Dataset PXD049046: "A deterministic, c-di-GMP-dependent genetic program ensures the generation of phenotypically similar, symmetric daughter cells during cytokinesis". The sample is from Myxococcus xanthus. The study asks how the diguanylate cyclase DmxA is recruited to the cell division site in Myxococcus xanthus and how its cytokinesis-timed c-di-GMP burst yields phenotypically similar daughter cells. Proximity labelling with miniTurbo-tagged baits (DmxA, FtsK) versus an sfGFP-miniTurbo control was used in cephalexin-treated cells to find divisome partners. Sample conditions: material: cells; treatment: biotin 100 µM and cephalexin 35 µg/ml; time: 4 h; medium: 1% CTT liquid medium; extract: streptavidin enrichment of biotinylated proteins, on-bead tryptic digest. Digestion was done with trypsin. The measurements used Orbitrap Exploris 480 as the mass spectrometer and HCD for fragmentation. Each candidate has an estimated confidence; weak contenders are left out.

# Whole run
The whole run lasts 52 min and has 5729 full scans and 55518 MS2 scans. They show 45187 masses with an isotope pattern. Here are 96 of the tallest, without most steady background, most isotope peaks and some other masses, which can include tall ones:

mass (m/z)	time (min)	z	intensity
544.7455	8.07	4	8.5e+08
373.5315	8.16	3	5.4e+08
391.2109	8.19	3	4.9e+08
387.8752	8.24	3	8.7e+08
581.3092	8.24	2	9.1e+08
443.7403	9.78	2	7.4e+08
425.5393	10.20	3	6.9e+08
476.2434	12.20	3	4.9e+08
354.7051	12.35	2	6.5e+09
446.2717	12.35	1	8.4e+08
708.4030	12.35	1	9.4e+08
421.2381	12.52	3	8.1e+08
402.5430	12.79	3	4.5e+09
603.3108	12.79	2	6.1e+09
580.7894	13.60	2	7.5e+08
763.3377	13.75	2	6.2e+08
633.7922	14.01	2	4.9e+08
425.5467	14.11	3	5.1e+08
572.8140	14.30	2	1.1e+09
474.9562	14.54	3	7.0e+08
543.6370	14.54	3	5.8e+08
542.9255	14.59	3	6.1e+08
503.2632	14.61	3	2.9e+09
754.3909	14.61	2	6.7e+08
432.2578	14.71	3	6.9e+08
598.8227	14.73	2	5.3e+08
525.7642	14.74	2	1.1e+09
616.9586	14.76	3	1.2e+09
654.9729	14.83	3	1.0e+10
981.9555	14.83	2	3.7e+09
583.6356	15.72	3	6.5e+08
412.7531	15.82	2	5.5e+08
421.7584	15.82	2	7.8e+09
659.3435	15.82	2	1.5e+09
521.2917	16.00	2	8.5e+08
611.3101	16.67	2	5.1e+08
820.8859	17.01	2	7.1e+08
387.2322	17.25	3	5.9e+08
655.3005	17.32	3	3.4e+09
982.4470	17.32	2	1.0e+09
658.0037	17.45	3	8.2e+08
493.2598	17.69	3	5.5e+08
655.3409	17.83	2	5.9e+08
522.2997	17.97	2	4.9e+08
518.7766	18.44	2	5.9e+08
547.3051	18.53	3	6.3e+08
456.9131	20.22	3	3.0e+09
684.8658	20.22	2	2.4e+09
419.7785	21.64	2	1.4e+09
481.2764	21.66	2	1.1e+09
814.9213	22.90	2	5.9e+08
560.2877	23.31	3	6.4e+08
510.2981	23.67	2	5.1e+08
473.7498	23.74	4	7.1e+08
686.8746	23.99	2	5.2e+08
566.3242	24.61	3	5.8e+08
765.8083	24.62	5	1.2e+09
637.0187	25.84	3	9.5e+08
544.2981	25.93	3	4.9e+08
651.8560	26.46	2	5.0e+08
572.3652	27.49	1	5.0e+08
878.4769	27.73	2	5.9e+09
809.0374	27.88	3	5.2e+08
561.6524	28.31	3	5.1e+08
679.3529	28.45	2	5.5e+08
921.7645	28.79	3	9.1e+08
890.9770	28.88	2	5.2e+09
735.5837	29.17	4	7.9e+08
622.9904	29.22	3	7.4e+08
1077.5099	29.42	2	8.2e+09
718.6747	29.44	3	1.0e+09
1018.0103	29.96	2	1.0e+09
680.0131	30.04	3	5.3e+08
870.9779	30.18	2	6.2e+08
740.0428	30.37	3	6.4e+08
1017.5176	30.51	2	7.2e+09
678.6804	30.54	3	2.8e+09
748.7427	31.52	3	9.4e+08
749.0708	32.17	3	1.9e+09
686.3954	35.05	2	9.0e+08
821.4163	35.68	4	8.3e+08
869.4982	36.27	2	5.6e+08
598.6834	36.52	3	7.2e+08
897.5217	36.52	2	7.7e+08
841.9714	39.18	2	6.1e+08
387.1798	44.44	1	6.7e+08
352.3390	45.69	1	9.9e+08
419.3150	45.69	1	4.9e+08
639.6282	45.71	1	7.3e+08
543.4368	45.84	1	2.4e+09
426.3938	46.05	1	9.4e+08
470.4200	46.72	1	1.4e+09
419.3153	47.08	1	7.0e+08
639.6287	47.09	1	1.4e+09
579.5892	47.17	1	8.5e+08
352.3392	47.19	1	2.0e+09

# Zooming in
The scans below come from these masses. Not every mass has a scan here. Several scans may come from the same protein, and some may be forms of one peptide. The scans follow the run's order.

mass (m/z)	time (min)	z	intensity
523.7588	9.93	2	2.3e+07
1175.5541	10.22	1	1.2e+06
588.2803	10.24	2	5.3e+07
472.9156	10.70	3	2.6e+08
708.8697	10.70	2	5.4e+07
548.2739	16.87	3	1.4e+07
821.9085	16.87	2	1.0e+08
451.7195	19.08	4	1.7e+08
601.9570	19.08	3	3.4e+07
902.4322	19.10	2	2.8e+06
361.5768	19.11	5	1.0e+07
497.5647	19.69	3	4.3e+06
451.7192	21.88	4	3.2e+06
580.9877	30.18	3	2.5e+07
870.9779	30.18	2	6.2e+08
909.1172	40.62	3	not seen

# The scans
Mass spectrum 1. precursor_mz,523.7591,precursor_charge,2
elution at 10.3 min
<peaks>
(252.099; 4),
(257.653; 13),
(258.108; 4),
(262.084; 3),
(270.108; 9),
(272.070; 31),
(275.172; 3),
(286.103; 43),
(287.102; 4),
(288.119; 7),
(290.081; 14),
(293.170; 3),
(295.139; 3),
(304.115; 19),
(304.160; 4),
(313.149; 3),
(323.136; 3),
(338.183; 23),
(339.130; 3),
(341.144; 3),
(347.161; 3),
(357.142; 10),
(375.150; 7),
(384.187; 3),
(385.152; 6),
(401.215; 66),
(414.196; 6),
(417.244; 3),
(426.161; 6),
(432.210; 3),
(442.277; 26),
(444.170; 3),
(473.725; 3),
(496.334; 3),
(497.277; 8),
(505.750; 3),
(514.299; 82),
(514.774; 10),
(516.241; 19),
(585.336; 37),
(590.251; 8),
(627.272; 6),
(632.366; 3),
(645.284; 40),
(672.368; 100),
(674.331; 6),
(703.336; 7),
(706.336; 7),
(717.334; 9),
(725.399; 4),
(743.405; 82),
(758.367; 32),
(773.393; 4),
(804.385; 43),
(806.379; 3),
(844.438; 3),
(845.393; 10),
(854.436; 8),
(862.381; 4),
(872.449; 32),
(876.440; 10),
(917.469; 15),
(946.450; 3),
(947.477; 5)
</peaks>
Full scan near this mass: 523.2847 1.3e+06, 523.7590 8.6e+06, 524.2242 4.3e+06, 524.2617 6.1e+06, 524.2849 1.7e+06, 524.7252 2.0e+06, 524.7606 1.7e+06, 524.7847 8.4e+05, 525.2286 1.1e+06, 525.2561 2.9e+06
Peptide matches:
1) SSEASAPLER | confident, 99%
Source protein: 2-oxoisovalerate dehydrogenase subunit alpha (MXAN_4564, Q1D3P1)
Peak assignments: 672.368 is y6, 743.405 is y7, 514.299 is y4, 286.103 is b3-H2O, 585.336 is y5, 872.449 is y8, 304.115 is b3, 357.142 is b4-H2O, 270.108 is internal-SEA-H2O, 854.436 is y8-H2O, 497.277 is y4-NH3, 375.150 is b4, 288.119 is internal-SEA, 304.160 is y2, 725.399 is y7-H2O, 293.170 is y5(2+), 444.170 is b5-H2O, 417.244 is y3

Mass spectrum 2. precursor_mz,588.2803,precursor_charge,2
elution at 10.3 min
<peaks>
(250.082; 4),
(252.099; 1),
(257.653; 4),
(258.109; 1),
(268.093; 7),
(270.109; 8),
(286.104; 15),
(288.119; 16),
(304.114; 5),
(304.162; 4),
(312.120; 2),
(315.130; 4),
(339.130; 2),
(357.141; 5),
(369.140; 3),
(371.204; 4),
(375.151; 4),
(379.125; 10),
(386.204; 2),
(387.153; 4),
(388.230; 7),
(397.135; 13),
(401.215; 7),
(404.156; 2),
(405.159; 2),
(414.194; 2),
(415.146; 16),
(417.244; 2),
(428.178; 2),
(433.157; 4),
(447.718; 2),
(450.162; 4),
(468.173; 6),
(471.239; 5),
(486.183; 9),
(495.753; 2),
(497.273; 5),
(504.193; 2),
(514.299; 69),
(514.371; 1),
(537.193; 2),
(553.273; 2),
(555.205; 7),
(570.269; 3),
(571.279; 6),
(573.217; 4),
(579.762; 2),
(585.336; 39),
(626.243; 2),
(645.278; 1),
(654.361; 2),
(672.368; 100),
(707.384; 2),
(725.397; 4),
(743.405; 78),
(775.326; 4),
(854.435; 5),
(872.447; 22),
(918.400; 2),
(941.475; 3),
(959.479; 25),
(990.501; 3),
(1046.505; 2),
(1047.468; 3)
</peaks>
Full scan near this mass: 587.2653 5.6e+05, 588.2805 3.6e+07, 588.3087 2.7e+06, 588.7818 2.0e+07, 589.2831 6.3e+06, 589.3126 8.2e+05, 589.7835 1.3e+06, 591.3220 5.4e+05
Against scan 1, this peptide measures about 129.04 Da heavier. The peaks in common include scan 1's y2, y3, y4, y5, y6, y7 and y8. Shifted by that mass: scan 1's b3 to 433.157 (b4 here), b4 to 504.193 (b5 here).
Peptide matches:
1) ESSEASAPLER | confident, 99%
Source protein: 2-oxoisovalerate dehydrogenase subunit alpha (MXAN_4564, Q1D3P1)
Peak assignments: 672.368 is y6, 743.405 is y7, 514.299 is y4, 585.336 is y5, 959.479 is y9, 872.447 is y8, 415.146 is b4-H2O, 288.119 is internal-SEA, 286.104 is b3-H2O, 486.183 is b5-H2O, 270.109 is internal-SEA-H2O, 497.273 is y4-NH3, 854.435 is y8-H2O, 304.114 is b3, 471.239 is y9-H2O(2+), 375.151 is internal-SSEA, 433.157 is b4, 725.397 is y7-H2O, 304.162 is y2, 573.217 is b6-H2O, 941.475 is y9-H2O, 1046.505 is y10, 417.244 is y3, 654.361 is y6-H2O, 504.193 is b5, 405.159 is a4, 579.762 is precursor-NH3(2+)

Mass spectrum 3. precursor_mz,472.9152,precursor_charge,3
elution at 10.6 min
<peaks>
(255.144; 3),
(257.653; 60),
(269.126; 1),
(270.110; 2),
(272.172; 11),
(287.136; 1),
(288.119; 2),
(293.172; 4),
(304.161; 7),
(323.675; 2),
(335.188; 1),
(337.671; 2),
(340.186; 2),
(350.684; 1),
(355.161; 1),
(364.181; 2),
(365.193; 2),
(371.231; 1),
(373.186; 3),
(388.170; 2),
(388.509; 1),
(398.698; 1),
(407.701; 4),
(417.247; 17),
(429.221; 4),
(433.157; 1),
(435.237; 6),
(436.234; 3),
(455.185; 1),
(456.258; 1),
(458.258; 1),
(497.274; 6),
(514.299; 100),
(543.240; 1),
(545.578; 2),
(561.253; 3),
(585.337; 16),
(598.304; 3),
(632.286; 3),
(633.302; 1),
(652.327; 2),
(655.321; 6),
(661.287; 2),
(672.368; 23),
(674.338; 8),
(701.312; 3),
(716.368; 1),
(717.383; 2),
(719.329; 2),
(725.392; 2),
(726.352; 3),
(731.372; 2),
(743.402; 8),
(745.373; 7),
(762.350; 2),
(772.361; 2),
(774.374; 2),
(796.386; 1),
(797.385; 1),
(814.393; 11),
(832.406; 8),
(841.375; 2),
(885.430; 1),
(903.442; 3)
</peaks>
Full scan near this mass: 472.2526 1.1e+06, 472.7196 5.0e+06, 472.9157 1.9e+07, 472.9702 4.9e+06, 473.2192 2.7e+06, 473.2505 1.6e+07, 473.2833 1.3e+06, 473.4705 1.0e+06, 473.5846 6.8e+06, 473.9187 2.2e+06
Relative to scan 2, this peptide measures about 241.18 Da heavier. The peaks in common include scan 2's y2, y3, y4, y5, y6 and y7. Moved by the same mass: that scan's b4 to 674.338 (b6 here), b5 to 745.373 (b7 here).
Peptide matches:
1) IKESSEASAPLER | confident, 99%
Source protein: 2-oxoisovalerate dehydrogenase subunit alpha (MXAN_4564, Q1D3P1)
Peak assignments: 514.299 is y4, 257.653 is y4(2+), 672.368 is y6, 417.247 is y3, 585.337 is y5, 814.393 is b8-H2O, 743.402 is y7, 832.406 is b8, 674.338 is b6, 745.373 is b7, 304.161 is y2, 497.274 is y4-NH3, 407.701 is b8-H2O(2+), 293.172 is y5(2+), 373.186 is b7(2+), 903.442 is b9, 364.181 is b7-H2O(2+), 337.671 is b6(2+), 652.327 is y12(2+), 717.383 is a7, 725.392 is y7-H2O, 340.186 is internal-PLE, 270.110 is internal-SEA-H2O, 288.119 is internal-SEA, 287.136 is y2-NH3, 433.157 is internal-ESSE, 885.430 is b9-H2O, 458.258 is b4, 371.231 is b3

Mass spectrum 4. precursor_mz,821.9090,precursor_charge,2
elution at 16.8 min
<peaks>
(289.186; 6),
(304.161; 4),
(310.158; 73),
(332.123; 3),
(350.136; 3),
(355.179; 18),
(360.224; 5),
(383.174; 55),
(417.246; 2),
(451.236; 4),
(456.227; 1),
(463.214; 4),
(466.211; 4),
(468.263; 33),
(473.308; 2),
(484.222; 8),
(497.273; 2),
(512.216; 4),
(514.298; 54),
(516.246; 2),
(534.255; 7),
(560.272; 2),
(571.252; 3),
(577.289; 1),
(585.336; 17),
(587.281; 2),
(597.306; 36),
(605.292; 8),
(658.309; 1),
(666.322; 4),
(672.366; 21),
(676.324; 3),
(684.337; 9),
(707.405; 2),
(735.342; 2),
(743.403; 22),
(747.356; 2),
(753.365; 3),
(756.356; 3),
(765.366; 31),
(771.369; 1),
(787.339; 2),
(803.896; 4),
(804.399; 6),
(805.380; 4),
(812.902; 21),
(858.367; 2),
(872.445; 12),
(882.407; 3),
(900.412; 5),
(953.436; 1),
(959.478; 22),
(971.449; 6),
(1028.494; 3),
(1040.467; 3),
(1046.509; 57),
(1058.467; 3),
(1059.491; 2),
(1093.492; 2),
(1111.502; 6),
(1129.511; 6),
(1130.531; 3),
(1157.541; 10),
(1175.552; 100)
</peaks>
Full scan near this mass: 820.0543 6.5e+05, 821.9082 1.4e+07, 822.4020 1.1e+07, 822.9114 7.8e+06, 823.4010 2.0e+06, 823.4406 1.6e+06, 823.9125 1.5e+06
Compared with scan 3, the neutral mass is about 226.08 Da heavier. Recurring here: scan 3's y2, y3, y4, y5, y6 and y7. Moved by the same mass: that scan's b3 to 597.306, b4 to 684.337, b6 to 900.412, b7 to 971.449, b9 to 1129.511.
Peptide matches:
1) IK(+226.08)ESSEASAPLER | probable, 90%
Source protein: 2-oxoisovalerate dehydrogenase subunit alpha (MXAN_4564, Q1D3P1)
Peak assignments: 1175.552 is y11, 1046.509 is y10, 514.298 is y4, 597.306 is b3, 468.263 is b2, 765.366 is y12(2+), 743.403 is y7, 959.478 is y9, 812.902 is precursor-H2O(2+), 672.366 is y6, 585.336 is y5, 872.445 is y8, 1157.541 is y11-H2O, 684.337 is b4, 484.222 is internal-K(+226.08)E, 971.449 is b7, 1129.511 is b9, 1111.502 is b9-H2O, 900.412 is b6, 666.322 is b4-H2O, 451.236 is b2-NH3, 466.211 is internal-K(+226.08)E-H2O, 304.161 is y2, 1040.467 is b8-H2O, 571.252 is internal-K(+226.08)ES, 1028.494 is y10-H2O, 882.407 is b6-H2O, 753.365 is b5-H2O, 756.356 is y12-H2O(2+), 497.273 is y4-NH3, 417.246 is y3, 953.436 is b7-H2O, 456.227 is internal-K(+226.08)E-CO, 771.369 is b5

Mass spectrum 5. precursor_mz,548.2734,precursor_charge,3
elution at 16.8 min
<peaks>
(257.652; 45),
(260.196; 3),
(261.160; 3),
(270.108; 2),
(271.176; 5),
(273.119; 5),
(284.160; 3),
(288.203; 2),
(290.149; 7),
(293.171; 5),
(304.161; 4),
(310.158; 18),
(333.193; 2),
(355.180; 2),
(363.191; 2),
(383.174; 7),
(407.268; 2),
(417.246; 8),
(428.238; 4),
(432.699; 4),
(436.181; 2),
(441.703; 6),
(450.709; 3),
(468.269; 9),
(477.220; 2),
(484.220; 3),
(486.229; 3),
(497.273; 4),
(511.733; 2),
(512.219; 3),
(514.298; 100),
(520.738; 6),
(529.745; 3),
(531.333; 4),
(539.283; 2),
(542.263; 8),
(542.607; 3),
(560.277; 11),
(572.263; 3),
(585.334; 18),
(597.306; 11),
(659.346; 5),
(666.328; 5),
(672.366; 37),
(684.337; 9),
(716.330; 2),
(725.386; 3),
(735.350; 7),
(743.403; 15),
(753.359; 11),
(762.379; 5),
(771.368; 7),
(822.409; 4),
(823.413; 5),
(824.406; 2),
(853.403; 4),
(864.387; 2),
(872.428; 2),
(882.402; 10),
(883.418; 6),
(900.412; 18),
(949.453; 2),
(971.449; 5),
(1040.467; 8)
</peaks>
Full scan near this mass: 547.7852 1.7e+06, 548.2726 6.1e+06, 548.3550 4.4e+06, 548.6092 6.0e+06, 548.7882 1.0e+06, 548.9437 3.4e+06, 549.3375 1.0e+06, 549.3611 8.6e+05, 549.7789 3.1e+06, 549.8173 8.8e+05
Same neutral mass as scan 4, at another charge and at about the same time. Shared peaks include scan 4's b6, b7, y2, y3, y4, y5, y6 and y7.
Peptide matches:
1) IK(+226.08)ESSEASAPLER | probable, 90%
Source protein: 2-oxoisovalerate dehydrogenase subunit alpha (MXAN_4564, Q1D3P1)
Peak assignments: 514.298 is y4, 257.652 is y4(2+), 672.366 is y6, 585.334 is y5, 900.412 is b6, 743.403 is y7, 753.359 is b5-H2O, 597.306 is b3, 882.402 is b6-H2O, 684.337 is b4, 417.246 is y3, 1040.467 is b8-H2O, 290.149 is b3-H2O(2+), 771.368 is b5, 441.703 is b6-H2O(2+), 520.738 is b8-H2O(2+), 293.171 is y5(2+), 971.449 is b7, 666.328 is b4-H2O, 497.273 is y4-NH3, 304.161 is y2, 484.220 is internal-K(+226.08)E, 486.229 is b7(2+), 450.709 is b6(2+), 725.386 is y7-H2O, 529.745 is b8(2+), 477.220 is b7-H2O(2+)

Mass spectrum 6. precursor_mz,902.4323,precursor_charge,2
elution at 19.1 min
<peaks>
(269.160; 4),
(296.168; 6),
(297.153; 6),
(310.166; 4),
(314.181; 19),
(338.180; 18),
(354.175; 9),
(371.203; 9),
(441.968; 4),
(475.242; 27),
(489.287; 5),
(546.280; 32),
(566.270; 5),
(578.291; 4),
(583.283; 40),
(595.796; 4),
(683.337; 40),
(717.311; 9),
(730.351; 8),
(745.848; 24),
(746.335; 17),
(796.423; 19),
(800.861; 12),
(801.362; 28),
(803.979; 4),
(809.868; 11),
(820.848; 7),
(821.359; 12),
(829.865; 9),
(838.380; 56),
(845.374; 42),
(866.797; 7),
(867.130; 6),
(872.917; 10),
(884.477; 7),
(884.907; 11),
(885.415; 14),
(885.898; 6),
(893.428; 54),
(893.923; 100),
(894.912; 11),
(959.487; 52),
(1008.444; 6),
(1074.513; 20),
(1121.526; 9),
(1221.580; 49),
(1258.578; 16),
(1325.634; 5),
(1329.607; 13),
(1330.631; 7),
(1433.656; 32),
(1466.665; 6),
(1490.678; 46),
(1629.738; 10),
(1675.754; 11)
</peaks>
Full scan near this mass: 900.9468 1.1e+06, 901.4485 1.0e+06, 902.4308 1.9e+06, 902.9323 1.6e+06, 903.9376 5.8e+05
Peptide matches:
1) KGQGPDFDYLHAHYR | confident, 99%
Source protein: 2-oxoisovalerate dehydrogenase subunit alpha (MXAN_4564, Q1D3P1)
Peak assignments: 893.923 is precursor-NH3(2+), 838.380 is y14(2+), 893.428 is precursor-H2O(2+), 959.487 is y7, 1221.580 is y9, 1490.678 is y12, 845.374 is b8, 583.283 is b6, 683.337 is y5, 546.280 is y4, 1433.656 is y11, 801.362 is y13-NH3(2+), 475.242 is y3, 745.848 is y12(2+), 1074.513 is y8, 796.423 is y6, 314.181 is b3, 338.180 is y2, 1258.578 is b11, 1329.607 is b12, 800.861 is y13-H2O(2+), 1675.754 is y14, 809.868 is y13(2+), 1629.738 is b14, 371.203 is b4, 354.175 is b4-NH3, 1121.526 is b10, 829.865 is y14-NH3(2+), 730.351 is b7, 1008.444 is b9, 296.168 is b3-H2O, 297.153 is b3-NH3, 1466.665 is b13

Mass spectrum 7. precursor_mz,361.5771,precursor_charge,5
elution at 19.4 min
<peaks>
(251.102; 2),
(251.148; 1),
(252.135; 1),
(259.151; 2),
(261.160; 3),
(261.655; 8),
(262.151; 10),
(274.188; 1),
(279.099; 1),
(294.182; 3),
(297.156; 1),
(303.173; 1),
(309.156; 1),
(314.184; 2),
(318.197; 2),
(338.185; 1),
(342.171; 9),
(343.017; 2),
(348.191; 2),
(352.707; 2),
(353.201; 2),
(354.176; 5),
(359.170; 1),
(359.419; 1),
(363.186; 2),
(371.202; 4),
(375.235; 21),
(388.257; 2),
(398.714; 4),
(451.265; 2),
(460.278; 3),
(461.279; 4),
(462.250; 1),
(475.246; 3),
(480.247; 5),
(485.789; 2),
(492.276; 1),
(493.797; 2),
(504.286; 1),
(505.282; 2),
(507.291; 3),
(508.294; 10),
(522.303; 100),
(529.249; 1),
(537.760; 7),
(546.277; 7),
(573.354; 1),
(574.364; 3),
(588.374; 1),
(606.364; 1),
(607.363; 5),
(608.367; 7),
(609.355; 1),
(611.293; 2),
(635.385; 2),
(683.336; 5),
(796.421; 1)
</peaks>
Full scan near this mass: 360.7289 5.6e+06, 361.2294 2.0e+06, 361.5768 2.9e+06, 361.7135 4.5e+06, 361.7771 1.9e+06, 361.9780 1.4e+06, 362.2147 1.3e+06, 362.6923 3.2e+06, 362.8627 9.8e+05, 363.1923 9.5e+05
The same neutral mass as scan 6, at another charge and at about the same time. Shared peaks include that scan's b3, b4, y2, y3, y4, y5 and y6.
Peptide matches:
1) KGQGPDFDYLHAHYR | confident, 99%
Source protein: 2-oxoisovalerate dehydrogenase subunit alpha (MXAN_4564, Q1D3P1)
Peak assignments: 342.171 is y5(2+), 537.760 is y8(2+), 546.277 is y4, 480.247 is y7(2+), 683.336 is y5, 354.176 is b4-NH3, 398.714 is y6(2+), 371.202 is b4, 475.246 is y3, 611.293 is y9(2+), 314.184 is b3, 338.185 is y2, 529.249 is y4-NH3, 297.156 is b3-NH3, 796.421 is y6

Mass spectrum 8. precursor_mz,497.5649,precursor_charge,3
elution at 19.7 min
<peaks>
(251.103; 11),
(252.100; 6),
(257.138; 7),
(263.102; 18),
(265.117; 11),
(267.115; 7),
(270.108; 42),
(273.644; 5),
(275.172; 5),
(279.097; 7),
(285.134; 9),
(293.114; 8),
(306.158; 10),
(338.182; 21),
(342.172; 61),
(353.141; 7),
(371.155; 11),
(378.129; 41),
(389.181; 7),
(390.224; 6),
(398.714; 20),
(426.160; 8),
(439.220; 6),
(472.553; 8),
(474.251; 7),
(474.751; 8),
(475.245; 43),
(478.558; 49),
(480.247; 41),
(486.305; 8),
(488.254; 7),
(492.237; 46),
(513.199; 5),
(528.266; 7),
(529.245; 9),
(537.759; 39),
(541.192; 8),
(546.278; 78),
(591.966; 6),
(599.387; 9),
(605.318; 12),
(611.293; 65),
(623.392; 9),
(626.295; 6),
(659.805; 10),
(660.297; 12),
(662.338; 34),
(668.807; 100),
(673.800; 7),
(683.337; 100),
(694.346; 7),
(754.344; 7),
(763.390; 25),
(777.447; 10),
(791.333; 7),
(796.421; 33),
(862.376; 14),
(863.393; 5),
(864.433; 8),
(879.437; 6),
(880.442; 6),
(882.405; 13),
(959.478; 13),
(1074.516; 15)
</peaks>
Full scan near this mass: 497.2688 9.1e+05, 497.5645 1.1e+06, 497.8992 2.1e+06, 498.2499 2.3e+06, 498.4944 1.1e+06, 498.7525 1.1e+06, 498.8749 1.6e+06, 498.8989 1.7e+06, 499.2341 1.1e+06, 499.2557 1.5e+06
Against scan 7, this peptide measures about 313.18 Da lighter. Recurring here: scan 7's y4, y5, y5(2+), y6, y6(2+), y7(2+), y8(2+) and y9(2+).
Peptide matches:
1) GPDFDYLHAHYR | confident, 99%
Source protein: 2-oxoisovalerate dehydrogenase subunit alpha (MXAN_4564, Q1D3P1)
Peak assignments: 668.807 is y10(2+), 683.337 is y5, 546.278 is y4, 611.293 is y9(2+), 342.172 is y5(2+), 478.558 is y11(3+), 475.245 is y3, 270.108 is b3, 378.129 is internal-DFD, 480.247 is y7(2+), 537.759 is y8(2+), 796.421 is y6, 338.182 is y2, 398.714 is y6(2+), 263.102 is internal-DF, 1074.516 is y8, 959.478 is y7, 660.297 is y10-NH3(2+), 251.103 is internal-DY-CO, 659.805 is y10-H2O(2+), 541.192 is internal-DFDY, 279.097 is internal-DY, 528.266 is y4-H2O, 252.100 is b3-H2O, 273.644 is y4(2+)

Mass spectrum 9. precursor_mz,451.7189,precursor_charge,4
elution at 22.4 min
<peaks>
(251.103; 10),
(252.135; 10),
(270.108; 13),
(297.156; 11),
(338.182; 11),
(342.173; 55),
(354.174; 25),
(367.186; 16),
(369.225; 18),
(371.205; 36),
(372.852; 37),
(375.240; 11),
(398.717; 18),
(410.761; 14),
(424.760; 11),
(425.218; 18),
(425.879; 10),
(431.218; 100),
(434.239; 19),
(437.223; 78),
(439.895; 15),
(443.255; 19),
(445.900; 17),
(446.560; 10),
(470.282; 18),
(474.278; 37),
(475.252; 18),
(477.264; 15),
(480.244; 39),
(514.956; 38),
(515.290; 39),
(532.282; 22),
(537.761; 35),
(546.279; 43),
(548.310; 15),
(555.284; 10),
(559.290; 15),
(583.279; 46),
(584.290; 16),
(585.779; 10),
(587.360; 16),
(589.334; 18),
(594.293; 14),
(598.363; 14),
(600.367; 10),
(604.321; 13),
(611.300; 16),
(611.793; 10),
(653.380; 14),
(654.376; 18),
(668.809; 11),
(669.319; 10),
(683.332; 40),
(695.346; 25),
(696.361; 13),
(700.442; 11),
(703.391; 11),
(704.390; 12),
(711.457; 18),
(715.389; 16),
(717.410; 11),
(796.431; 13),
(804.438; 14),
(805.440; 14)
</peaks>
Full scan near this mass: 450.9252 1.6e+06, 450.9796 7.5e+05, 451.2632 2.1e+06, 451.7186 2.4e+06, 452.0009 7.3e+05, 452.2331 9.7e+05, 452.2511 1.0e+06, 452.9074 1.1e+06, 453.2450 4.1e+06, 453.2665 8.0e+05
Same neutral mass as scan 7, in a different charge state, but 3 min later. The peaks in common include scan 7's y4, y5, y5(2+), y6, y6(2+), y7(2+), y8(2+) and y9(2+).
Peptide matches:
1) KGQGPDFDYLHAHYR | confident, 99%
Source protein: 2-oxoisovalerate dehydrogenase subunit alpha (MXAN_4564, Q1D3P1)
Peak assignments: 342.173 is y5(2+), 583.279 is b6, 546.279 is y4, 683.332 is y5, 480.244 is y7(2+), 371.205 is b4, 537.761 is y8(2+), 354.174 is b4-NH3, 398.717 is y6(2+), 611.300 is y9(2+), 796.431 is y6, 270.108 is internal-GPD, 668.809 is y10(2+), 338.182 is y2, 297.156 is b3-NH3

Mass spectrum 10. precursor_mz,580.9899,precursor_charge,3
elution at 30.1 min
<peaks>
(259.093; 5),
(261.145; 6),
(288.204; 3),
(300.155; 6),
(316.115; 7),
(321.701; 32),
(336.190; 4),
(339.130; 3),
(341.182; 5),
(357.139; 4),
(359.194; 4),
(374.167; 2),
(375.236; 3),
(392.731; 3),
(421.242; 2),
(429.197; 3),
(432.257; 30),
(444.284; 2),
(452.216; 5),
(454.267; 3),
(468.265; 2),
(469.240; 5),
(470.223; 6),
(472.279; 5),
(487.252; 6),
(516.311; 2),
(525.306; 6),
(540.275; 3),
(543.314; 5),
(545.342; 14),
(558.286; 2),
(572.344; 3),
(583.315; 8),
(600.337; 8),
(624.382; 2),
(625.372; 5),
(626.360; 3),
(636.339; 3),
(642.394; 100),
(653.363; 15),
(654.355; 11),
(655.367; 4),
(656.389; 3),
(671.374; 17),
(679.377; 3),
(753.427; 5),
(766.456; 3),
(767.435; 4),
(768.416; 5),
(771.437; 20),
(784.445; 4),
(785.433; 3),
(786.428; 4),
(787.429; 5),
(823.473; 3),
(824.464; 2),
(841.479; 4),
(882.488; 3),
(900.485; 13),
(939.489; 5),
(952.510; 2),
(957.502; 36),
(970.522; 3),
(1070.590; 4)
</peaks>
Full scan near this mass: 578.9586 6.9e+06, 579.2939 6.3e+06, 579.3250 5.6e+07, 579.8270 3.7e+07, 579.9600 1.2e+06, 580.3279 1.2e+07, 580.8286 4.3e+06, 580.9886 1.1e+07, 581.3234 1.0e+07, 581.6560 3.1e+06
Peptide matches:
1) QSGTLLALGEEPIGSLR | confident, 99%
Source protein: 2-oxoisovalerate dehydrogenase subunit alpha (MXAN_4564, Q1D3P1)
Peak assignments: 642.394 is y6, 957.502 is y9, 321.701 is y6(2+), 432.257 is y4, 771.437 is y7, 671.374 is b7, 653.363 is b7-H2O, 545.342 is y5, 900.485 is y8, 583.315 is b6-NH3, 600.337 is b6, 316.115 is internal-GEE, 470.223 is b5-NH3, 300.155 is internal-LGE, 487.252 is b5, 259.093 is internal-EE, 939.489 is y9-H2O, 625.372 is y6-NH3, 753.427 is y7-H2O, 469.240 is b5-H2O, 1070.590 is y10, 357.139 is b4-NH3, 767.435 is b8-NH3, 359.194 is internal-SGTL, 841.479 is b9, 823.473 is b9-H2O, 429.197 is internal-LGEE, 375.236 is y3, 288.204 is y2, 970.522 is b10, 572.344 is a6, 952.510 is b10-H2O, 374.167 is b4, 624.382 is y6-H2O

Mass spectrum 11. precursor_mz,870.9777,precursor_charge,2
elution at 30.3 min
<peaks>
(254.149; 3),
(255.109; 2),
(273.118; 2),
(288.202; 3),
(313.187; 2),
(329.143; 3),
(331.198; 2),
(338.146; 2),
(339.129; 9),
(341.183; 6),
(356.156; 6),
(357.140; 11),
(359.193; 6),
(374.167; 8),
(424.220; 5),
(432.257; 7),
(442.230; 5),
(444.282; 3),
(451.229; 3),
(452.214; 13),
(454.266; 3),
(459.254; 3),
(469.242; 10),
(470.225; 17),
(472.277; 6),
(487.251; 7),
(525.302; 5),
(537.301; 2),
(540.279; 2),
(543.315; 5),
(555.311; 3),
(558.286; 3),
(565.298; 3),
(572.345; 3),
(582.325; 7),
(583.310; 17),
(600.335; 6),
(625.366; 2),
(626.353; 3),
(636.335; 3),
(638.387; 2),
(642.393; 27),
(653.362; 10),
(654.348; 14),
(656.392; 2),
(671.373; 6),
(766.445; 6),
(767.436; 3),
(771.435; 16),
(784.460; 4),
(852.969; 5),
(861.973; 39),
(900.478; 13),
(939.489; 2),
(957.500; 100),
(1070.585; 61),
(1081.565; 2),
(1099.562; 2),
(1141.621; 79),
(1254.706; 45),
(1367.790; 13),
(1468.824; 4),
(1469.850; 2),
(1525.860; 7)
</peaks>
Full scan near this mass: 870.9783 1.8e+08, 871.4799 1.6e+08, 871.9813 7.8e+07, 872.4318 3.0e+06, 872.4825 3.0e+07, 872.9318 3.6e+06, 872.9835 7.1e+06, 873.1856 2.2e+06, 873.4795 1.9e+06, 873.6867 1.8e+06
The same neutral mass as scan 10, at another charge and at about the same time. Shared peaks include scan 10's b7, y2, y4, y6, y7, y8, y9 and y10.
Peptide matches:
1) QSGTLLALGEEPIGSLR | confident, 99%
Source protein: 2-oxoisovalerate dehydrogenase subunit alpha (MXAN_4564, Q1D3P1)
Peak assignments: 957.500 is y9, 1141.621 is y11, 1070.585 is y10, 1254.706 is y12, 861.973 is precursor-H2O(2+), 642.393 is y6, 470.225 is b5-NH3, 583.310 is b6-NH3, 771.435 is y7, 654.348 is b7-NH3, 1367.790 is y13, 900.478 is y8, 357.140 is b4-NH3, 469.242 is b5-H2O, 653.362 is b7-H2O, 374.167 is b4, 432.257 is y4, 582.325 is b6-H2O, 1525.860 is y15, 487.251 is b5, 359.193 is internal-SGTL, 356.156 is b4-H2O, 600.335 is b6, 671.373 is b7, 766.445 is b8-H2O, 442.230 is y8-NH3(2+), 784.460 is b8, 767.436 is b8-NH3, 459.254 is a5, 288.202 is y2, 625.366 is y6-NH3, 1099.562 is b11, 273.118 is b3, 939.489 is y9-H2O, 255.109 is b3-H2O

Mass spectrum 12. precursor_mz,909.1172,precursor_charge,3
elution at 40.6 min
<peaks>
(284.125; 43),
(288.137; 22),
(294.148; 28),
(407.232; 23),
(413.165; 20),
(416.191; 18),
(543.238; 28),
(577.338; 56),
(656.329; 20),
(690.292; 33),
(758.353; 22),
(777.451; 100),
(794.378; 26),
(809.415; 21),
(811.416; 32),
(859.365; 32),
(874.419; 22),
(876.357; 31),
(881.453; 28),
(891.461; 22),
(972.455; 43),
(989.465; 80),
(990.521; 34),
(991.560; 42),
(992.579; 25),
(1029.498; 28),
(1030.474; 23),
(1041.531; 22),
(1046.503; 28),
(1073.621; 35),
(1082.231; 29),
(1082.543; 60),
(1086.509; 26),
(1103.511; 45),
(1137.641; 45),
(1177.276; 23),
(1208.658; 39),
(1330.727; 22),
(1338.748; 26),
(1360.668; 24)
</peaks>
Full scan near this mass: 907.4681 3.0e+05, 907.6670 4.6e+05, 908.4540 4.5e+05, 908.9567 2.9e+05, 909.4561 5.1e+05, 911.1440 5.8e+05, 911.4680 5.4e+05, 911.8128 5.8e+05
Peptide matches:
1) QGHGYFWIGGPGEEAFNVSLGLLM(+15.99)K selected as M+2 | probable, 90%
Source protein: 2-oxoisovalerate dehydrogenase subunit alpha (MXAN_4564, Q1D3P1)
Peak assignments: 777.451 is y7, 989.465 is b8, 1082.543 is y20-NH3(2+), 577.338 is y5, 1103.511 is b10, 1137.641 is y10, 972.455 is b8-NH3, 284.125 is internal-PGE, 1208.658 is y11, 690.292 is b6, 859.365 is b7-NH3, 1046.503 is b9, 543.238 is b5, 294.148 is y2, 407.232 is y3, 413.165 is internal-PGEE

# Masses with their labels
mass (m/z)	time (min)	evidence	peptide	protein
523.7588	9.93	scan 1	SSEASAPLER	2-oxoisovalerate dehydrogenase subunit alpha (Q1D3P1)
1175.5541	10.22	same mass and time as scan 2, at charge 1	ESSEASAPLER	2-oxoisovalerate dehydrogenase subunit alpha (Q1D3P1)
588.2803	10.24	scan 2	ESSEASAPLER	2-oxoisovalerate dehydrogenase subunit alpha (Q1D3P1)
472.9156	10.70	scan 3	IKESSEASAPLER	2-oxoisovalerate dehydrogenase subunit alpha (Q1D3P1)
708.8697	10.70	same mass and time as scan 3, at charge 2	IKESSEASAPLER	2-oxoisovalerate dehydrogenase subunit alpha (Q1D3P1)
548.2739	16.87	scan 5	IK(+226.08)ESSEASAPLER	2-oxoisovalerate dehydrogenase subunit alpha (Q1D3P1)
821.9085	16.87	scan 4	IK(+226.08)ESSEASAPLER	2-oxoisovalerate dehydrogenase subunit alpha (Q1D3P1)
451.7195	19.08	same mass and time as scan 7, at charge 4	KGQGPDFDYLHAHYR	2-oxoisovalerate dehydrogenase subunit alpha (Q1D3P1)
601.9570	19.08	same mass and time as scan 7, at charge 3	KGQGPDFDYLHAHYR	2-oxoisovalerate dehydrogenase subunit alpha (Q1D3P1)
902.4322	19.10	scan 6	KGQGPDFDYLHAHYR	2-oxoisovalerate dehydrogenase subunit alpha (Q1D3P1)
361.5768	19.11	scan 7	KGQGPDFDYLHAHYR	2-oxoisovalerate dehydrogenase subunit alpha (Q1D3P1)
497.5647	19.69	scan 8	GPDFDYLHAHYR	2-oxoisovalerate dehydrogenase subunit alpha (Q1D3P1)
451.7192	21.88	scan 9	KGQGPDFDYLHAHYR	2-oxoisovalerate dehydrogenase subunit alpha (Q1D3P1)
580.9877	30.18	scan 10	QSGTLLALGEEPIGSLR	2-oxoisovalerate dehydrogenase subunit alpha (Q1D3P1)
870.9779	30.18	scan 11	QSGTLLALGEEPIGSLR	2-oxoisovalerate dehydrogenase subunit alpha (Q1D3P1)
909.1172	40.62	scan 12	QGHGYFWIGGPGEEAFNVSLGLLM(+15.99)K selected as M+2	2-oxoisovalerate dehydrogenase subunit alpha (Q1D3P1)

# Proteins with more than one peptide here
- Scans 1, 2, 3, 4, 5, 6, 7, 8, 9, 10, 11 and 12: 7 peptides of 2-oxoisovalerate dehydrogenase subunit alpha (MXAN_4564, Q1D3P1). These scans cover residues 7-19 and 45-101 of its 336 residues.